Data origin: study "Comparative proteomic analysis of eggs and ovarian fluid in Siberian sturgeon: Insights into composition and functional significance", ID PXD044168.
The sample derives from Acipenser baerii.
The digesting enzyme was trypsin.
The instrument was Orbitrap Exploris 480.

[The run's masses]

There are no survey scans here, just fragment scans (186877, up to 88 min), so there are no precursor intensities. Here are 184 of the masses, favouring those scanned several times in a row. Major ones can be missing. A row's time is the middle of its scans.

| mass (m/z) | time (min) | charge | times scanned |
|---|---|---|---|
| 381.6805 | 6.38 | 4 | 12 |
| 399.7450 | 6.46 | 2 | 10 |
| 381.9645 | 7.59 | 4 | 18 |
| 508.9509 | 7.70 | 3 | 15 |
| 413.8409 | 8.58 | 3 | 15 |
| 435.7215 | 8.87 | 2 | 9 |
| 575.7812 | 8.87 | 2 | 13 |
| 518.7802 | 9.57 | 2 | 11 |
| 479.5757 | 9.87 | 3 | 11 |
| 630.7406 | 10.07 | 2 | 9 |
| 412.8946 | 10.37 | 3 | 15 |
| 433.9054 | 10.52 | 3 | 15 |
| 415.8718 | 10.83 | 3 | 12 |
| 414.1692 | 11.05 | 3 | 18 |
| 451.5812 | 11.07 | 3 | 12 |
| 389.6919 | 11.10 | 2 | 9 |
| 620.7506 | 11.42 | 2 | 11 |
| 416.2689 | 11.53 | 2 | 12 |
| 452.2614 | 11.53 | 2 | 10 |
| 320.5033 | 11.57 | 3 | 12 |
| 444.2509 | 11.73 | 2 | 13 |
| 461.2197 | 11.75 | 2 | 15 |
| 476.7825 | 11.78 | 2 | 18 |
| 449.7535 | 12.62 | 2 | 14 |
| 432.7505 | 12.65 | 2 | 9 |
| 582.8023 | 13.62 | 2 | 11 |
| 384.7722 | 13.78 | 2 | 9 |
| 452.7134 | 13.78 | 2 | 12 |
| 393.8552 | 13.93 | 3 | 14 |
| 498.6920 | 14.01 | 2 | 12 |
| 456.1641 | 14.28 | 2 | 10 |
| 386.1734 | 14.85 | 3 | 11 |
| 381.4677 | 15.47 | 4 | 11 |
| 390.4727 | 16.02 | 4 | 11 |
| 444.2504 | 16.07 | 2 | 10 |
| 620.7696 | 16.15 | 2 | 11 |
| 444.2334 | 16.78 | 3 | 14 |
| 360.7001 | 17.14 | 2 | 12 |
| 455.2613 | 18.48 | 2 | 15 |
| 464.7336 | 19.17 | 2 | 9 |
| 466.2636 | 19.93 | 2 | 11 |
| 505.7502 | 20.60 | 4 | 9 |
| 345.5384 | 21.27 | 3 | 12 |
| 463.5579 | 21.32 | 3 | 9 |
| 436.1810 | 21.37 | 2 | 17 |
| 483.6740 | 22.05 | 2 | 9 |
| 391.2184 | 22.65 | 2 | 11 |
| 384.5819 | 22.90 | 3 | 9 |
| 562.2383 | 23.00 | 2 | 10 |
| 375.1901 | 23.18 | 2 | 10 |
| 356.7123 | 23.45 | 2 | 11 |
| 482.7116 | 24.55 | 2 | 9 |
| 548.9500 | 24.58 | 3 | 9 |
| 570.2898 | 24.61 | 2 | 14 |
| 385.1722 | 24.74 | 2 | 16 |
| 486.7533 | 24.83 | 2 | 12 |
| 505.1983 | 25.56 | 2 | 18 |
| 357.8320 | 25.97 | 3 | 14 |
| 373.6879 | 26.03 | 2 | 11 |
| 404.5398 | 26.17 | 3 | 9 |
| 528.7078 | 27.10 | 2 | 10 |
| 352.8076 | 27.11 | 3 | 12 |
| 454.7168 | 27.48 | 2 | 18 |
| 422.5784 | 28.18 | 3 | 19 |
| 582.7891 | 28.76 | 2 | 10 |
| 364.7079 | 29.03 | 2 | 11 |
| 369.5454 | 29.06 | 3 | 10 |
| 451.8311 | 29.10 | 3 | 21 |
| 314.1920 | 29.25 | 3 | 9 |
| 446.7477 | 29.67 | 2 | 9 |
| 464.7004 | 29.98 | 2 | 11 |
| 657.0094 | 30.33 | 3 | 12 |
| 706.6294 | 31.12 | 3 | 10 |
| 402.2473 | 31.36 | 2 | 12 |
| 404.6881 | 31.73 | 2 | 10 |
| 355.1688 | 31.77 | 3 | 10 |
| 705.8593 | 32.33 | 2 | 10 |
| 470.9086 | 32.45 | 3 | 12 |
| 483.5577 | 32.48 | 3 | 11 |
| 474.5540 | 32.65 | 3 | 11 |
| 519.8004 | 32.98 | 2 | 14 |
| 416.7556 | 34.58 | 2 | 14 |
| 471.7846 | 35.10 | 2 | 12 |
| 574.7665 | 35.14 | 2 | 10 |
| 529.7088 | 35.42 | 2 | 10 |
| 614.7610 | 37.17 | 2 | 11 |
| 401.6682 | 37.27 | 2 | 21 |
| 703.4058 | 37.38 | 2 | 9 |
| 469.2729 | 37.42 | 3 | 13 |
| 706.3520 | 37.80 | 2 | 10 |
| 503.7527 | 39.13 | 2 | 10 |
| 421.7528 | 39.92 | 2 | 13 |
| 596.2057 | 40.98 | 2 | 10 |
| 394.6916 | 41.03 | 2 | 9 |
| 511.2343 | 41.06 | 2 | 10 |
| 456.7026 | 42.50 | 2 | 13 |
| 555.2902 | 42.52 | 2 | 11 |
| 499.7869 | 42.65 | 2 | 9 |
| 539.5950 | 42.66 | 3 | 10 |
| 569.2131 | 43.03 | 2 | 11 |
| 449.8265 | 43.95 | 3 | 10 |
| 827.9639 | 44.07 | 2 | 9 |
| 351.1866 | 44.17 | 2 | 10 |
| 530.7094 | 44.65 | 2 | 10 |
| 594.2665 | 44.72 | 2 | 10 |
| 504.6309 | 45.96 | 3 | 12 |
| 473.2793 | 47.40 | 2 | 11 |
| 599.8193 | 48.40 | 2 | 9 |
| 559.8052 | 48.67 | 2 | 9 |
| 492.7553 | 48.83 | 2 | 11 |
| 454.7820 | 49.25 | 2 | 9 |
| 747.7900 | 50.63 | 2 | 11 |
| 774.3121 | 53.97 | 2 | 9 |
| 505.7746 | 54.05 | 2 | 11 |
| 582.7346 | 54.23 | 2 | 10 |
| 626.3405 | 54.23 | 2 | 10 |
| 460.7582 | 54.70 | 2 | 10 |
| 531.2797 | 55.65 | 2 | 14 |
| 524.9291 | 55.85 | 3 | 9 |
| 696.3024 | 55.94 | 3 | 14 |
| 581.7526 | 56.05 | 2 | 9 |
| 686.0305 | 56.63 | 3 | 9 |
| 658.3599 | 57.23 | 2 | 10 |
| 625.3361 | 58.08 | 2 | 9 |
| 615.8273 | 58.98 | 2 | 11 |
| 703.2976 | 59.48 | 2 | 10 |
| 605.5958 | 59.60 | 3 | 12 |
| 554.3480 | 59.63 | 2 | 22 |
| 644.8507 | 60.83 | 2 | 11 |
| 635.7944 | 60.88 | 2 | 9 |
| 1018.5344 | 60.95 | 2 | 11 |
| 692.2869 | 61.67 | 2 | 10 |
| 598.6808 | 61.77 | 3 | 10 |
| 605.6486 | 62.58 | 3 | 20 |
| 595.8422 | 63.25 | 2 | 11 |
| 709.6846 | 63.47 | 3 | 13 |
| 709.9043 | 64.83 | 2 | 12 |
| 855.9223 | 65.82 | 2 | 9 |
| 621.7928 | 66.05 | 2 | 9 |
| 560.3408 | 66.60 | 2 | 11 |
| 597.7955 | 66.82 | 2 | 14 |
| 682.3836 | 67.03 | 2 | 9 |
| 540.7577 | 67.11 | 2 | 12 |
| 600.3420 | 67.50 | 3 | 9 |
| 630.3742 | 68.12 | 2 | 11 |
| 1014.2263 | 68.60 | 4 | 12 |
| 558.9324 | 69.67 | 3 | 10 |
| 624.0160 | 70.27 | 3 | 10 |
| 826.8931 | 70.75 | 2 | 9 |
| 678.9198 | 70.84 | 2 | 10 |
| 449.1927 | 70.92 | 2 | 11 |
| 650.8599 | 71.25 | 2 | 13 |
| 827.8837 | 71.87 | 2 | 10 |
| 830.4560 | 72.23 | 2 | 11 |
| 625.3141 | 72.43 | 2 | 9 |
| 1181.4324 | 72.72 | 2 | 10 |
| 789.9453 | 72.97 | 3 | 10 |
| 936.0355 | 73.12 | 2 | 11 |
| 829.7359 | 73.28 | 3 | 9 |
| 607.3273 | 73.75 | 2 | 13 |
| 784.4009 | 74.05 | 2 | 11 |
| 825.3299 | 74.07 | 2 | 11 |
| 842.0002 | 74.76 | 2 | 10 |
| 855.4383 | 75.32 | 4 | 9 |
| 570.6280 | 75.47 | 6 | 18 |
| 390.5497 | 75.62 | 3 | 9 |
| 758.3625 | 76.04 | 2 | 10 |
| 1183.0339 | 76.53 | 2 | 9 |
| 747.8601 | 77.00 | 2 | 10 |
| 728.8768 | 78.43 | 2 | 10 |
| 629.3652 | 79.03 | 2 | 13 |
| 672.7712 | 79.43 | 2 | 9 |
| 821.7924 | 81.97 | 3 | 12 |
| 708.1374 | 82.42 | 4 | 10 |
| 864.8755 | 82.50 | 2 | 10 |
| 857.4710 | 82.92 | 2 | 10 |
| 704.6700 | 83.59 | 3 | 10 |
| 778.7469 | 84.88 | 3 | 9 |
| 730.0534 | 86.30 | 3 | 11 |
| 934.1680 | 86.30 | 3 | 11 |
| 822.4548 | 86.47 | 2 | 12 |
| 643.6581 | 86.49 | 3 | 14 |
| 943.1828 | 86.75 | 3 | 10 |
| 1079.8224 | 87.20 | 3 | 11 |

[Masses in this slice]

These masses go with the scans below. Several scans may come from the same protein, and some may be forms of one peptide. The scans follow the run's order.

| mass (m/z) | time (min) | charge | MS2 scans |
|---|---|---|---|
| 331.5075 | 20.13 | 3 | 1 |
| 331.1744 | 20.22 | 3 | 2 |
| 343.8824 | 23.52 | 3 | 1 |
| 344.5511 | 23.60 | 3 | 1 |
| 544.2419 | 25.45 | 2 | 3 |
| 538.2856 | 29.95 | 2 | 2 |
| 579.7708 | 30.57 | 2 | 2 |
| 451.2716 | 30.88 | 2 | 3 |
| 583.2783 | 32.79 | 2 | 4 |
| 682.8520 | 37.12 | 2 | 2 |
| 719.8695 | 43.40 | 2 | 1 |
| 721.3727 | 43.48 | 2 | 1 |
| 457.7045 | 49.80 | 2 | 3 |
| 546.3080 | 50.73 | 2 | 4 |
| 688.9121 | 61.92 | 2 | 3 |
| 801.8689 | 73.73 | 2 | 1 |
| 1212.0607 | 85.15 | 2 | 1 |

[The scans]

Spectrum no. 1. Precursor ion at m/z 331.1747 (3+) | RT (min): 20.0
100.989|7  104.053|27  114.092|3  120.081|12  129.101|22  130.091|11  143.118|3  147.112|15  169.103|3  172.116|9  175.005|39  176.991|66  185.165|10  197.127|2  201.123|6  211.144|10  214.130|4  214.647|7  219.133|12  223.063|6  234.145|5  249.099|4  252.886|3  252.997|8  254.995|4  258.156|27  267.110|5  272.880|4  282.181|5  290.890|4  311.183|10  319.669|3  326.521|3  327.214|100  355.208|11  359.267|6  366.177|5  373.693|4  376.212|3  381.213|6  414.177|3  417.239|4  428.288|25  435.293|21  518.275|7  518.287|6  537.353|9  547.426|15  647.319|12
Assignments: 104.053 = imm(M), 120.081 = imm(F), 129.101 = y1-H2O, 147.112 = y1, 234.145 = y2, 373.693 = y6^2, 381.213 = y3, 518.275 = y4, 647.319 = y5
Proposed peptide: MLVEHFSK with an M+1 precursor
Match confidence: fairly high

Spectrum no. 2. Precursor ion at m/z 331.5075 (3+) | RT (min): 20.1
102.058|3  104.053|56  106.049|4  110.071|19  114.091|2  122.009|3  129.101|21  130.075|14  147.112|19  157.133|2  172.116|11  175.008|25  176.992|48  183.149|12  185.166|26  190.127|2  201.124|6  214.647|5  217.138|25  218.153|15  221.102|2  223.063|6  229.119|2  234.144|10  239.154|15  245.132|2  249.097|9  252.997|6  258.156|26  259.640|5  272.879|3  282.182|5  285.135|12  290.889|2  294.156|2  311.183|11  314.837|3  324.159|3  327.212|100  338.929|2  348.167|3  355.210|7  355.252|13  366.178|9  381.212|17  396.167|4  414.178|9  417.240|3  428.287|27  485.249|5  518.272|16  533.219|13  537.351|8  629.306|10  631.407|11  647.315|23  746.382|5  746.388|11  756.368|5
Assignments: 104.053 = imm(M), 110.071 = imm(H), 129.101 = y1-H2O, 147.112 = y1, 217.138 = a2, 234.144 = y2, 245.132 = b2, 259.640 = y4^2, 324.159 = y5^2, 348.167 = internal VEH-H2O, 366.178 = internal VEH, 381.212 = y3, 396.167 = internal EHF-H2O, 414.178 = internal EHF, 518.272 = y4, 629.306 = y5-H2O, 647.315 = y5, 746.382 = y6
Proposed peptide: MLVEHFSK with an M+2 precursor
Match confidence: fairly high

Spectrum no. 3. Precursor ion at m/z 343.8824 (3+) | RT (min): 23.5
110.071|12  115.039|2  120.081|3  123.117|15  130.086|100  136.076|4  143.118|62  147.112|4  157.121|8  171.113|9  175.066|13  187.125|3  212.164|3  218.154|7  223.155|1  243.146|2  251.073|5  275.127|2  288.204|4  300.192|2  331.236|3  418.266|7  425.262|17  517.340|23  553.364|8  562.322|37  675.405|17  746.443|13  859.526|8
Assignments: 110.071 = imm(H), 143.118 = a2, 171.113 = b2, 275.127 = internal HH, 288.204 = y2, 425.262 = y3, 562.322 = y4, 675.405 = y5, 746.443 = y6, 859.526 = y7
Proposed peptide: GLLALHHLR
Match confidence: high

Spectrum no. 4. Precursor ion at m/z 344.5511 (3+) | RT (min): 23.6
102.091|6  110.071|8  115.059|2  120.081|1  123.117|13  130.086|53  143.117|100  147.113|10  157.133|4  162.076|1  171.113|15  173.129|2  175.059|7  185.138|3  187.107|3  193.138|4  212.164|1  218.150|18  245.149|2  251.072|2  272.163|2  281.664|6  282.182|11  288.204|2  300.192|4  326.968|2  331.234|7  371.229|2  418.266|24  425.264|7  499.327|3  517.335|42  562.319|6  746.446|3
Assignments: 110.071 = imm(H), 143.117 = a2, 171.113 = b2, 281.664 = y4^2, 288.204 = y2, 425.264 = y3, 562.319 = y4, 746.446 = y6
Proposed peptide: GLLALHHLR with an M+2 precursor
Match confidence: medium

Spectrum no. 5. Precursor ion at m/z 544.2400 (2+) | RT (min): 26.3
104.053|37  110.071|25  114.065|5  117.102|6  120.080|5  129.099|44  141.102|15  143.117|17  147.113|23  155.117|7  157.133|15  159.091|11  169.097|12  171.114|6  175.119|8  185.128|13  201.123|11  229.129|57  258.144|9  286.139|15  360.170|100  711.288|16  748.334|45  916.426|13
Assignments: no assignments
Proposed peptide: unidentified

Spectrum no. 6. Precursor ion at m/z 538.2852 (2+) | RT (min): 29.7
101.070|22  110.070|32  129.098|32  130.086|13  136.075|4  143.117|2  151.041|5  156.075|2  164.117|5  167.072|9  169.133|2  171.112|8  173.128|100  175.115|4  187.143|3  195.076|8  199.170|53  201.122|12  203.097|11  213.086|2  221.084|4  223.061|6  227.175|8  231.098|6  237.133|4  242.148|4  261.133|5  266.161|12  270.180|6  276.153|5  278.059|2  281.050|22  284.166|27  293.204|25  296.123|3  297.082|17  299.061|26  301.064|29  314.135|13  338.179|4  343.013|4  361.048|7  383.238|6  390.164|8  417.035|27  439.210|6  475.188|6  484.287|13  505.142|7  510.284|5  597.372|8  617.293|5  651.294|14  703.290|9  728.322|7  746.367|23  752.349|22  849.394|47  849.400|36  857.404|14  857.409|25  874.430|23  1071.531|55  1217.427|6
Assignments: 130.086 = y1-NH3, 136.075 = imm(Y), 227.175 = b2, 276.153 = y2, 439.210 = y3, 651.294 = y5, 752.349 = y6, 849.400 = y7
Proposed peptide: LIPTDPYEK
Match confidence: fairly high

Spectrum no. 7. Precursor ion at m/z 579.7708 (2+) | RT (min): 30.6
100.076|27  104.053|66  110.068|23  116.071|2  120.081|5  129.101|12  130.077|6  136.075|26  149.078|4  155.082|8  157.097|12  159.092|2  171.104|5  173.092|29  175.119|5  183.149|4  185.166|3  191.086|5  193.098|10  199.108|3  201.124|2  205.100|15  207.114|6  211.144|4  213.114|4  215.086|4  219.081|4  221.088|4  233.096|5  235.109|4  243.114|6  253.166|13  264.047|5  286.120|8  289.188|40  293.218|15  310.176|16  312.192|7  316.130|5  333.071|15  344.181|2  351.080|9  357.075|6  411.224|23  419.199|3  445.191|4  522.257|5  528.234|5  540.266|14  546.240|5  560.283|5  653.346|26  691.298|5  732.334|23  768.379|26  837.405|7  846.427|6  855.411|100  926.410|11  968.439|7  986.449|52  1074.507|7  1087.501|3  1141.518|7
Assignments: 104.053 = imm(M), 129.101 = y1-H2O, 136.075 = imm(Y), 155.082 = b2-H2O, 173.092 = b2, 191.086 = internal MS-CO, 205.100 = internal TM-CO, 215.086 = internal TM-H2O, 219.081 = internal MS, 233.096 = internal TM, 286.120 = b3-H2O, 310.176 = y2, 344.181 = internal LET, 411.224 = y3, 419.199 = y7-H2O^2, 445.191 = internal SDLE, 522.257 = y4-H2O, 540.266 = y4, 653.346 = y5, 768.379 = y6, 837.405 = y7-H2O, 855.411 = y7, 968.439 = y8-H2O, 986.449 = y8, 1087.501 = y9
Proposed peptide: ATMSDLETYK
Match confidence: high

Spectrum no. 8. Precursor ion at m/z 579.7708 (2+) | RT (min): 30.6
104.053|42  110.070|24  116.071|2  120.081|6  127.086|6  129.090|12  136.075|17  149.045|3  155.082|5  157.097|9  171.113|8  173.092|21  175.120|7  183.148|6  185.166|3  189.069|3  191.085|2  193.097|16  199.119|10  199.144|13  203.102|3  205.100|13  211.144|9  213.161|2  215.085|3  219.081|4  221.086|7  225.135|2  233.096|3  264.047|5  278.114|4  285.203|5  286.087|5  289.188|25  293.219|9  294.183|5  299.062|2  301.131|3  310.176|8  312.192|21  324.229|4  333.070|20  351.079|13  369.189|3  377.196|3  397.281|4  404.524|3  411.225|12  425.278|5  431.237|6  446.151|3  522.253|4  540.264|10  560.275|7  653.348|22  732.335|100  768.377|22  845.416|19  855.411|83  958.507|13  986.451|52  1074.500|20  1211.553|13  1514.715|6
The same precursor as scan 7 and at about the same time. The peaks in common include that scan's b2, y2, y3, y4, y5, y6, y7 and y8.
Assignments: 104.053 = imm(M), 136.075 = imm(Y), 155.082 = b2-H2O, 173.092 = b2, 310.176 = y2, 411.225 = y3, 522.253 = y4-H2O, 540.264 = y4, 653.348 = y5, 768.377 = y6, 855.411 = y7, 986.451 = y8
Proposed peptide: ATMSDLETYK
Match confidence: high

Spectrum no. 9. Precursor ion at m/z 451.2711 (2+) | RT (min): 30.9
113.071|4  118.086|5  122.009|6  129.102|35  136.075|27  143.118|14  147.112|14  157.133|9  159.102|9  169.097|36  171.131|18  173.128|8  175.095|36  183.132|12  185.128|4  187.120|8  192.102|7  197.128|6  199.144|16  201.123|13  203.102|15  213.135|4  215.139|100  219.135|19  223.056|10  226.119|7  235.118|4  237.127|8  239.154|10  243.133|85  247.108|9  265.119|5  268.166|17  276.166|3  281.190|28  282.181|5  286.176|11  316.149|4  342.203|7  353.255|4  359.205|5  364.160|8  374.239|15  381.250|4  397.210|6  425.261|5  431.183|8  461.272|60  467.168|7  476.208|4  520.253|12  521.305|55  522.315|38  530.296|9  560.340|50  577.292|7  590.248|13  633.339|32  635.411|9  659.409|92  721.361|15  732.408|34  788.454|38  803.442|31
Assignments: 129.102 = y1-H2O, 147.112 = y1, 215.139 = a2, 243.133 = b2, 268.166 = internal VVS-H2O, 286.176 = internal VVS, 342.203 = b3, 374.239 = y3, 461.272 = y4, 560.340 = y5, 659.409 = y6, 788.454 = y7
Proposed peptide: LEVVSLNK
Match confidence: high

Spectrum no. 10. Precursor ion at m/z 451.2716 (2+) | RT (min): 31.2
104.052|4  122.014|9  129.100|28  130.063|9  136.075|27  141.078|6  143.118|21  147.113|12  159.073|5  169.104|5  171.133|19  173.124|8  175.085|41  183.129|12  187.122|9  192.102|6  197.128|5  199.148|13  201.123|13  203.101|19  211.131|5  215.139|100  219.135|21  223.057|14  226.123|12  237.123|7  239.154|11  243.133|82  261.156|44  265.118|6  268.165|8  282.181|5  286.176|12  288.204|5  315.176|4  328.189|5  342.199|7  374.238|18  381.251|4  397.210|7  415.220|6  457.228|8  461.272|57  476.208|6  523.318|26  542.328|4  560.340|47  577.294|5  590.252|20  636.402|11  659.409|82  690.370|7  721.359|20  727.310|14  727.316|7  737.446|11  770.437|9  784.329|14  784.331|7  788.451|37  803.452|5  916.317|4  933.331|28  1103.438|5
The same precursor as scan 9 and at about the same time. The peaks in common include that scan's b2, b3, y1, y3, y4, y5, y6 and y7.
Assignments: 147.113 = y1, 201.123 = internal SL, 215.139 = a2, 243.133 = b2, 261.156 = y2, 268.165 = internal VVS-H2O, 286.176 = internal VVS, 328.189 = internal EVV, 342.199 = b3, 374.238 = y3, 415.220 = internal EVVS, 461.272 = y4, 542.328 = y5-H2O, 560.340 = y5, 659.409 = y6, 770.437 = y7-H2O, 788.451 = y7
Proposed peptide: LEVVSLNK
Match confidence: high
Probably mixed in: TC[Methylthio]GLC[Methylthio]GHNDGER, 3+, precursor 451.83. Ions: 476.208 = y4, 590.252 = y5, 727.310 = y6, 784.331 = y7, 933.331 = y8, 1103.438 = y10

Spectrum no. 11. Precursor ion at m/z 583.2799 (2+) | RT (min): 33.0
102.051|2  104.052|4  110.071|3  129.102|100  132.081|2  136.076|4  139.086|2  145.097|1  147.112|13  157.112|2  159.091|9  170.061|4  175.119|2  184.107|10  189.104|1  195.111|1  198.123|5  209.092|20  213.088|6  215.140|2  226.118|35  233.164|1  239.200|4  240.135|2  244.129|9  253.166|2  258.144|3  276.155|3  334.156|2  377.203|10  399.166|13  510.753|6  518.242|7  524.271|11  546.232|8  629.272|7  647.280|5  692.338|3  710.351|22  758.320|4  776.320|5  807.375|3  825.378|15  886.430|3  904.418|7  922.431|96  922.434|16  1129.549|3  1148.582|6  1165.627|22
Assignments: 129.102 = y1-H2O, 147.112 = y1, 159.091 = imm(W), 213.088 = internal PD, 226.118 = b2-H2O, 244.129 = b2, 258.144 = y2-H2O, 276.155 = y2, 334.156 = internal WF, 377.203 = y3, 399.166 = internal PDW, 524.271 = y4, 546.232 = internal PDWF, 647.280 = internal PDWFT, 692.338 = y5-H2O, 710.351 = y5, 776.320 = internal PDWFTE, 825.378 = y6, 904.418 = y7-H2O, 922.431 = y7
Proposed peptide: DKPDWFTEK
Match confidence: high

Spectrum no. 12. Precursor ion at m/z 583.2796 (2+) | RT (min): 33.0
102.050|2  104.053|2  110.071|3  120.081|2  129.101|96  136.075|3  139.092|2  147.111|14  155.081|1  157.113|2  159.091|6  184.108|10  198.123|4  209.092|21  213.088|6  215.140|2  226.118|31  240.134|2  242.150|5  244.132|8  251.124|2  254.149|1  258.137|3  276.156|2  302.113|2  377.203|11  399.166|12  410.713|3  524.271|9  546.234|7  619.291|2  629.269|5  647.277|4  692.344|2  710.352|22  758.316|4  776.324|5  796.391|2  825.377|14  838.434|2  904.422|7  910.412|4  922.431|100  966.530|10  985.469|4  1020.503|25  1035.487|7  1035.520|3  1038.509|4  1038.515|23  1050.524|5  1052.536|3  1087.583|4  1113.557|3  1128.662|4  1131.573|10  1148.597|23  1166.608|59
The same precursor as scan 11 and at about the same time. The peaks in common include that scan's b2, y1, y2, y3, y4, y5, y6 and y7.
Assignments: 120.081 = imm(F), 129.101 = y1-H2O, 147.111 = y1, 159.091 = imm(W), 226.118 = b2-H2O, 244.132 = b2, 276.156 = y2, 377.203 = y3, 399.166 = internal PDW, 524.271 = y4, 546.234 = internal PDWF, 692.344 = y5-H2O, 710.352 = y5, 776.324 = internal PDWFTE, 825.377 = y6, 904.422 = y7-H2O, 922.431 = y7, 1050.524 = y8
Proposed peptide: DKPDWFTEK
Match confidence: high

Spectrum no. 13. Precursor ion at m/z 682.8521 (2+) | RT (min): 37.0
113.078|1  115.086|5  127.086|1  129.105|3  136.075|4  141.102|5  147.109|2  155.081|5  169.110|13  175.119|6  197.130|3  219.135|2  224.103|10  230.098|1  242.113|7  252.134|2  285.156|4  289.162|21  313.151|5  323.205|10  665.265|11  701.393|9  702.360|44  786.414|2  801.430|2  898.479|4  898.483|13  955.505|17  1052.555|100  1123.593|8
Assignments: 127.086 = internal PG-CO, 155.081 = internal PG, 175.119 = y1, 197.130 = internal PV, 224.103 = b3-H2O, 242.113 = b3, 252.134 = internal PGP, 285.156 = a4, 313.151 = b4, 702.360 = y6, 801.430 = y7, 898.483 = y8, 955.505 = y9, 1052.555 = y10, 1123.593 = y11
Proposed peptide: GSPAPGPVPEGMIR
Match confidence: high

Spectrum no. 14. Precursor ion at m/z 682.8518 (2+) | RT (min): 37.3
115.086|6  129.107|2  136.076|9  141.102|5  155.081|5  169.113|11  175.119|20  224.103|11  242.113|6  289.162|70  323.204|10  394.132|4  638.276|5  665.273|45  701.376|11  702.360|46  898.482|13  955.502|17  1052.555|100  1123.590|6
The same precursor as scan 13 and at about the same time. Recurring here: that scan's b3, y1, y6, y8, y9, y10 and y11.
Assignments: 155.081 = internal PG, 175.119 = y1, 224.103 = b3-H2O, 242.113 = b3, 702.360 = y6, 898.482 = y8, 955.502 = y9, 1052.555 = y10, 1123.590 = y11
Proposed peptide: GSPAPGPVPEGMIR
Match confidence: fairly high

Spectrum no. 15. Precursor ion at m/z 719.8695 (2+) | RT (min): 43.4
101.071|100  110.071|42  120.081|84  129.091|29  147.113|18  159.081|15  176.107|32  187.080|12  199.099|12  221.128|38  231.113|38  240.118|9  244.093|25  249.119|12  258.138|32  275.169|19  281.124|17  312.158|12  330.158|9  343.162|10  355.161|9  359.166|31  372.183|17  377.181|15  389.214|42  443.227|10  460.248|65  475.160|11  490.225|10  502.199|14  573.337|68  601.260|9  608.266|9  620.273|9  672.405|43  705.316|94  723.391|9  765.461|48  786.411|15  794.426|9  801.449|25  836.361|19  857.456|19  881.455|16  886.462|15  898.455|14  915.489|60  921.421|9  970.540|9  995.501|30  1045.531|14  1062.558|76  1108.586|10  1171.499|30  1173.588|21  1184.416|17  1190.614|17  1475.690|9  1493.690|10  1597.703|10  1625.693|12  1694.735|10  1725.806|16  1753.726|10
Assignments: 101.071 = imm(Q), 120.081 = imm(F), 147.113 = y1, 221.128 = a2, 231.113 = b2-H2O, 244.093 = internal NE, 249.119 = b2, 275.169 = y2, 343.162 = internal NEV, 359.166 = b3-H2O, 372.183 = y3-NH3, 377.181 = b3, 389.214 = y3, 443.227 = y4-NH3, 460.248 = y4, 573.337 = y5, 620.273 = b5-H2O, 672.405 = y6, 801.449 = y7, 898.455 = y8-NH3, 915.489 = y8, 1045.531 = y9-NH3, 1062.558 = y9, 1173.588 = y10-NH3, 1190.614 = y10
Proposed peptide: FTQFNEVLANQK
Match confidence: high

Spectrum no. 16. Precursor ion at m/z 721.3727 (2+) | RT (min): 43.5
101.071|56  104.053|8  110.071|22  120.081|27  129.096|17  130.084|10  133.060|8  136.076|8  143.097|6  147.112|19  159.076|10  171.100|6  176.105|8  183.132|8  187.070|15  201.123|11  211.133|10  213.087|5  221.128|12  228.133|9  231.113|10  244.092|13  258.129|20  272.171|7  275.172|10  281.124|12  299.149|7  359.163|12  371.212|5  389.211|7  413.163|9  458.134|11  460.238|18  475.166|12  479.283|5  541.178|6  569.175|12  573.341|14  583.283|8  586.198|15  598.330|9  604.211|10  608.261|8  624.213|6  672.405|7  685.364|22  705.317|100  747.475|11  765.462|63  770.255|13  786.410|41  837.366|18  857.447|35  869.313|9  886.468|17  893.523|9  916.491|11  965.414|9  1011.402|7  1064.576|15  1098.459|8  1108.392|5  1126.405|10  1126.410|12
Assignments: 101.071 = imm(Q), 120.081 = imm(F), 130.084 = y1-NH3, 147.112 = y1, 221.128 = a2, 231.113 = b2-H2O, 275.172 = y2, 389.211 = y3, 573.341 = y5, 672.405 = y6
Proposed peptide: FTQFNEVLANQK with an M+3 precursor
Match confidence: low

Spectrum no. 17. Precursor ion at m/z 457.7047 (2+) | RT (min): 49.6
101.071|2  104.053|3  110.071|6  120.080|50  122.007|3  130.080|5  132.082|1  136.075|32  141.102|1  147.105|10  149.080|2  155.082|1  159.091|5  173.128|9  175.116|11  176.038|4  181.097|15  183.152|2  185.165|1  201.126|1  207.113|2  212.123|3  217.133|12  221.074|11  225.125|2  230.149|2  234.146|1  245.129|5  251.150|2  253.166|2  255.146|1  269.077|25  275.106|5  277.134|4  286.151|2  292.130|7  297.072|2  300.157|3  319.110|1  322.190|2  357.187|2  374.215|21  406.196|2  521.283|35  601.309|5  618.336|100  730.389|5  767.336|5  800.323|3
Assignments: 101.071 = imm(Q), 120.080 = imm(F), 175.116 = y1, 217.133 = internal PF-CO, 245.129 = internal PF, 269.077 = a2, 286.151 = y2-NH3, 297.072 = b2, 357.187 = y3-NH3, 374.215 = y3, 521.283 = y4, 601.309 = y5-NH3, 618.336 = y5, 767.336 = y6
Proposed peptide: FC[Methylthio]PFAQR
Match confidence: high

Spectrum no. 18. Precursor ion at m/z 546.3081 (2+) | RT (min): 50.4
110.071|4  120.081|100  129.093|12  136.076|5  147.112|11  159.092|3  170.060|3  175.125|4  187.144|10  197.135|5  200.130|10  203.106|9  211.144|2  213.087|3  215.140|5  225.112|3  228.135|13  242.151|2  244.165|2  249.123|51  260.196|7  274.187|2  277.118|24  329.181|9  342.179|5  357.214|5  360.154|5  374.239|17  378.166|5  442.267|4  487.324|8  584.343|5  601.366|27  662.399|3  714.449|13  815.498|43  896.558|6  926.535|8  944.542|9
Assignments: 120.081 = imm(F), 147.112 = y1, 187.144 = internal TI-CO, 215.140 = internal TI, 228.135 = internal IN, 244.165 = y4^2, 249.123 = a2, 260.196 = y2, 277.118 = b2, 329.181 = internal TIN, 342.179 = internal NIN, 357.214 = y3-NH3, 360.154 = b3-H2O, 374.239 = y3, 378.166 = b3, 442.267 = internal TINI, 487.324 = y4, 584.343 = y5-NH3, 601.366 = y5, 714.449 = y6, 815.498 = y7, 926.535 = y8-H2O, 944.542 = y8
Proposed peptide: FETININLK
Match confidence: high

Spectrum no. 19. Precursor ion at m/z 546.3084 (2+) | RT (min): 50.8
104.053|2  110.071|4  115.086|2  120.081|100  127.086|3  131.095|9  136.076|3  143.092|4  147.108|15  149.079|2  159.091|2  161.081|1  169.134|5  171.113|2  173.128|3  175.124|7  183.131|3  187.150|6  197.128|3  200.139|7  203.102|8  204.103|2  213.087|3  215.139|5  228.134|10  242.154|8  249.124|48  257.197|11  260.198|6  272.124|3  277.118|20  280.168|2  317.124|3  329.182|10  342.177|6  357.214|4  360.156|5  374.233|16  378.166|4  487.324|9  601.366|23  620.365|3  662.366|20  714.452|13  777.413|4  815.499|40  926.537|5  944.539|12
The same precursor as scan 18 and at about the same time. Recurring here: scan 18's b2, b3, y2, y4, y5, y6, y7 and y8.
Assignments: 120.081 = imm(F), 197.128 = internal TI-H2O, 200.139 = internal IN-CO, 215.139 = internal TI, 228.134 = internal IN, 249.124 = a2, 260.198 = y2, 277.118 = b2, 329.182 = internal TIN, 342.177 = internal NIN, 357.214 = y3-NH3, 360.156 = b3-H2O, 378.166 = b3, 487.324 = y4, 601.366 = y5, 714.452 = y6, 815.499 = y7, 926.537 = y8-H2O, 944.539 = y8
Proposed peptide: FETININLK
Match confidence: high

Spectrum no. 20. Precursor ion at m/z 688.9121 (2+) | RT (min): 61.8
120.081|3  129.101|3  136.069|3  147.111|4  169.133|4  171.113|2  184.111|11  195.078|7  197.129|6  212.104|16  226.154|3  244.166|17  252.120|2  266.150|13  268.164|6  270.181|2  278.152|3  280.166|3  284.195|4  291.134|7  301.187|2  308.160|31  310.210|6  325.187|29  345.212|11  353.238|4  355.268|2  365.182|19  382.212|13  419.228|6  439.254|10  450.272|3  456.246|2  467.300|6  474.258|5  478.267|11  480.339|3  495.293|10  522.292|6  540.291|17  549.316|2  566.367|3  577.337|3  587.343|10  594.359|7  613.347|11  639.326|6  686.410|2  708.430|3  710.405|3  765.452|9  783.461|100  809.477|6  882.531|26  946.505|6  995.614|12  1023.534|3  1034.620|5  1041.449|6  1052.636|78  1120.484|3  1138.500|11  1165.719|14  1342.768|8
Assignments: 129.101 = y1-H2O, 147.111 = y1, 169.133 = internal VP-CO, 171.113 = internal IG, 184.111 = a2, 195.078 = b2-NH3, 197.129 = internal VP, 212.104 = b2, 226.154 = y2-H2O, 244.166 = y2, 268.164 = internal PIG, 270.181 = internal GLV, 284.195 = internal IGL, 308.160 = b3-NH3, 310.210 = internal LVP, 325.187 = b3, 345.212 = y3, 365.182 = b4-NH3, 382.212 = b4, 439.254 = internal PVLE, 456.246 = y4-H2O, 467.300 = a5, 474.258 = y4, 478.267 = b5-NH3, 495.293 = b5, 566.367 = a6, 577.337 = b6-NH3, 587.343 = y5, 594.359 = b6, 686.410 = y6, 765.452 = y7-H2O, 783.461 = y7, 882.531 = y8, 995.614 = y9, 1034.620 = y10-H2O, 1052.636 = y10, 1165.719 = y11
Proposed peptide: NPIGLVPVLETPK
Match confidence: high

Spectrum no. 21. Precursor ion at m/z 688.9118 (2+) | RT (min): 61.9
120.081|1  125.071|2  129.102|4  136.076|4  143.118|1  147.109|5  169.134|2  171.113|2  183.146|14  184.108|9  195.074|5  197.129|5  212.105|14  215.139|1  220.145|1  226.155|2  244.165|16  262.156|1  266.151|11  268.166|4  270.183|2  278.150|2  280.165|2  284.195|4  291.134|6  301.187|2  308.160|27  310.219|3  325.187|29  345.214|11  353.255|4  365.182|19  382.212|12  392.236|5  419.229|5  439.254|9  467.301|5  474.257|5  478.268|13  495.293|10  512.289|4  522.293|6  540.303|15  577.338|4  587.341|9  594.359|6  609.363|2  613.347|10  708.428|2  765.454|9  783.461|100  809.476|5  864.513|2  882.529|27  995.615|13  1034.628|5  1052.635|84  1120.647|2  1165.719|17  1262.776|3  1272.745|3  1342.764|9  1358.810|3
The same precursor as scan 20 and at about the same time. The peaks in common include scan 20's y3, y4, y5, y7, y8, y9, y10 and y11.
Assignments: 129.102 = y1-H2O, 143.118 = internal IG-CO, 169.134 = internal VP-CO, 171.113 = internal IG, 184.108 = a2, 195.074 = b2-NH3, 197.129 = internal VP, 212.105 = b2, 226.155 = y2-H2O, 244.165 = y2, 268.166 = internal PIG, 270.183 = internal GLV, 284.195 = internal IGL, 308.160 = b3-NH3, 325.187 = b3, 345.214 = y3, 365.182 = b4-NH3, 382.212 = b4, 392.236 = y7^2, 439.254 = internal PVLE, 467.301 = a5, 474.257 = y4, 478.268 = b5-NH3, 495.293 = b5, 540.303 = internal PVLET, 577.338 = b6-NH3, 587.341 = y5, 594.359 = b6, 765.454 = y7-H2O, 783.461 = y7, 864.513 = y8-H2O, 882.529 = y8, 995.615 = y9, 1034.628 = y10-H2O, 1052.635 = y10, 1165.719 = y11, 1262.776 = y12
Proposed peptide: NPIGLVPVLETPK
Match confidence: high

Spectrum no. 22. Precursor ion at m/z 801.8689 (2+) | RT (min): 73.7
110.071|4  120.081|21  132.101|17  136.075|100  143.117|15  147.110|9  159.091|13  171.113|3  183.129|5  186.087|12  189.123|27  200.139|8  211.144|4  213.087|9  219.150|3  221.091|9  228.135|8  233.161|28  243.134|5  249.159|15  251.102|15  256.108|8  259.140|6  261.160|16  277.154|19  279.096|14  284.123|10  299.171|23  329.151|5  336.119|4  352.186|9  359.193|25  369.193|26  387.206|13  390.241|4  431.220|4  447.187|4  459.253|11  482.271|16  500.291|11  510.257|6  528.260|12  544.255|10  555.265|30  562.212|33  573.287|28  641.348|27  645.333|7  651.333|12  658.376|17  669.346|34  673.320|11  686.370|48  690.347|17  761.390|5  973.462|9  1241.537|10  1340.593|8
Assignments: 132.101 = y1, 136.075 = imm(Y), 171.113 = y2-H2O, 189.123 = y2, 249.159 = a2, 259.140 = b2-H2O, 277.154 = b2, 284.123 = internal PDA, 336.119 = internal DYG, 352.186 = y3, 390.241 = b3, 447.187 = internal PDAY, 562.212 = internal PDAYD, 673.320 = b6-NH3, 690.347 = b6, 973.462 = b9
Proposed peptide: LYLEGNPDAYDYGL
Match confidence: high

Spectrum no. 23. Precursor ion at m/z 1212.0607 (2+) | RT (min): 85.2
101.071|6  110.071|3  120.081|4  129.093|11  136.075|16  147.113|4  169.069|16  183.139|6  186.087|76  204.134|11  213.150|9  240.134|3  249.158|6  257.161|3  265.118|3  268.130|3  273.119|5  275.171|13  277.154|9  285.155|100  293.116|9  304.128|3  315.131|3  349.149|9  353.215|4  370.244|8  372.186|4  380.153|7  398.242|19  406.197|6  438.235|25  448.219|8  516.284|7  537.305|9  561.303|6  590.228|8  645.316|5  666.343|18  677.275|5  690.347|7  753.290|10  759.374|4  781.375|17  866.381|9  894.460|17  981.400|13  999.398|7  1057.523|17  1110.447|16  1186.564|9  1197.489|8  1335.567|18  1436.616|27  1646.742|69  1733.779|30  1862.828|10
Assignments: 101.071 = imm(Q), 136.075 = imm(Y), 147.113 = y1, 186.087 = b2, 204.134 = y2, 249.158 = internal IY-CO, 257.161 = a3, 265.118 = internal YE-CO, 268.130 = b3-NH3, 275.171 = y3, 277.154 = internal IY, 285.155 = b3, 293.116 = internal YE, 370.244 = a4, 398.242 = b4, 406.197 = internal IYE, 438.235 = y4, 537.305 = y5, 561.303 = b5, 590.228 = internal PITC[Methylthio]E, 666.343 = y6, 690.347 = b6, 753.290 = internal PITC[Methylthio]EY, 759.374 = b7-H2O, 781.375 = y7, 894.460 = y8, 1057.523 = y9, 1186.564 = y10, 1335.567 = y11, 1436.616 = y12, 1646.742 = y14, 1733.779 = y15, 1862.828 = y16
Proposed peptide: GQVIYESPITC[Methylthio]EYLDEVYAGK
Match confidence: high

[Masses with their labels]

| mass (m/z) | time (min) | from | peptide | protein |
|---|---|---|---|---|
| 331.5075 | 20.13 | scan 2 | MLVEHFSK with an M+2 precursor | Glutathione S-transferase omega (A0A444TWS7) |
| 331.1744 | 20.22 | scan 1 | MLVEHFSK with an M+1 precursor | Glutathione S-transferase omega (A0A444TWS7) |
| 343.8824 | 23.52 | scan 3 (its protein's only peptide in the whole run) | GLLALHHLR | ATP synthase subunit s, mitochondrial (A0A444V7P0) (rests on one peptide) |
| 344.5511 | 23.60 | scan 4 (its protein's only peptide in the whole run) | GLLALHHLR with an M+2 precursor (uncertain) | ATP synthase subunit s, mitochondrial (A0A444V7P0), if the peptide is right (rests on one peptide) |
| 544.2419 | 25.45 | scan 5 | unassigned | - |
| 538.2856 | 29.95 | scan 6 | LIPTDPYEK | Glutathione S-transferase omega (A0A444TWS7) |
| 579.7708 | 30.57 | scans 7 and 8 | ATMSDLETYK | Glutathione S-transferase omega (A0A444TWS7) |
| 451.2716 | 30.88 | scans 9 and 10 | LEVVSLNK | Glutathione S-transferase omega (A0A444TWS7) |
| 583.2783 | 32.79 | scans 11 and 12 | DKPDWFTEK | Glutathione S-transferase omega (A0A444TWS7) |
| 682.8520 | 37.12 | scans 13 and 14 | GSPAPGPVPEGMIR | Glutathione S-transferase omega (A0A444TWS7) |
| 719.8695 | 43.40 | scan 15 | FTQFNEVLANQK | Glutathione S-transferase omega (A0A444TWS7) |
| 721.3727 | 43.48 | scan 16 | FTQFNEVLANQK with an M+3 precursor (uncertain) | Glutathione S-transferase omega (A0A444TWS7), if the peptide is right |
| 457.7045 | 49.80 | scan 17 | FC[Methylthio]PFAQR | Glutathione S-transferase omega (A0A444TWS7) |
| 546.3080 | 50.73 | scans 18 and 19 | FETININLK | Glutathione S-transferase omega (A0A444TWS7) |
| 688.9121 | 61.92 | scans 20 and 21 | NPIGLVPVLETPK | Glutathione S-transferase omega (A0A444TWS7) |
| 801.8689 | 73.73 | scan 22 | LYLEGNPDAYDYGL | Glutathione S-transferase omega (A0A444TWS7) |
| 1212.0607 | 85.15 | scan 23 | GQVIYESPITC[Methylthio]EYLDEVYAGK | Glutathione S-transferase omega (A0A444TWS7) |

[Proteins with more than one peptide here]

- Scans 1, 2, 6, 7, 8, 9, 10, 11, 12, 13, 14, 15, 17, 18, 19, 20, 21, 22 and 23: 12 peptides of Glutathione S-transferase omega (EOD39_10837, A0A444TWS7, Acipenser ruthenus). These scans cover residues 14-27, 33-39, 51-102, 104-112, 117-124, 153-164, 187-194, 217-226 and 231-244 of its 244 residues. Scan 16 may belong here too.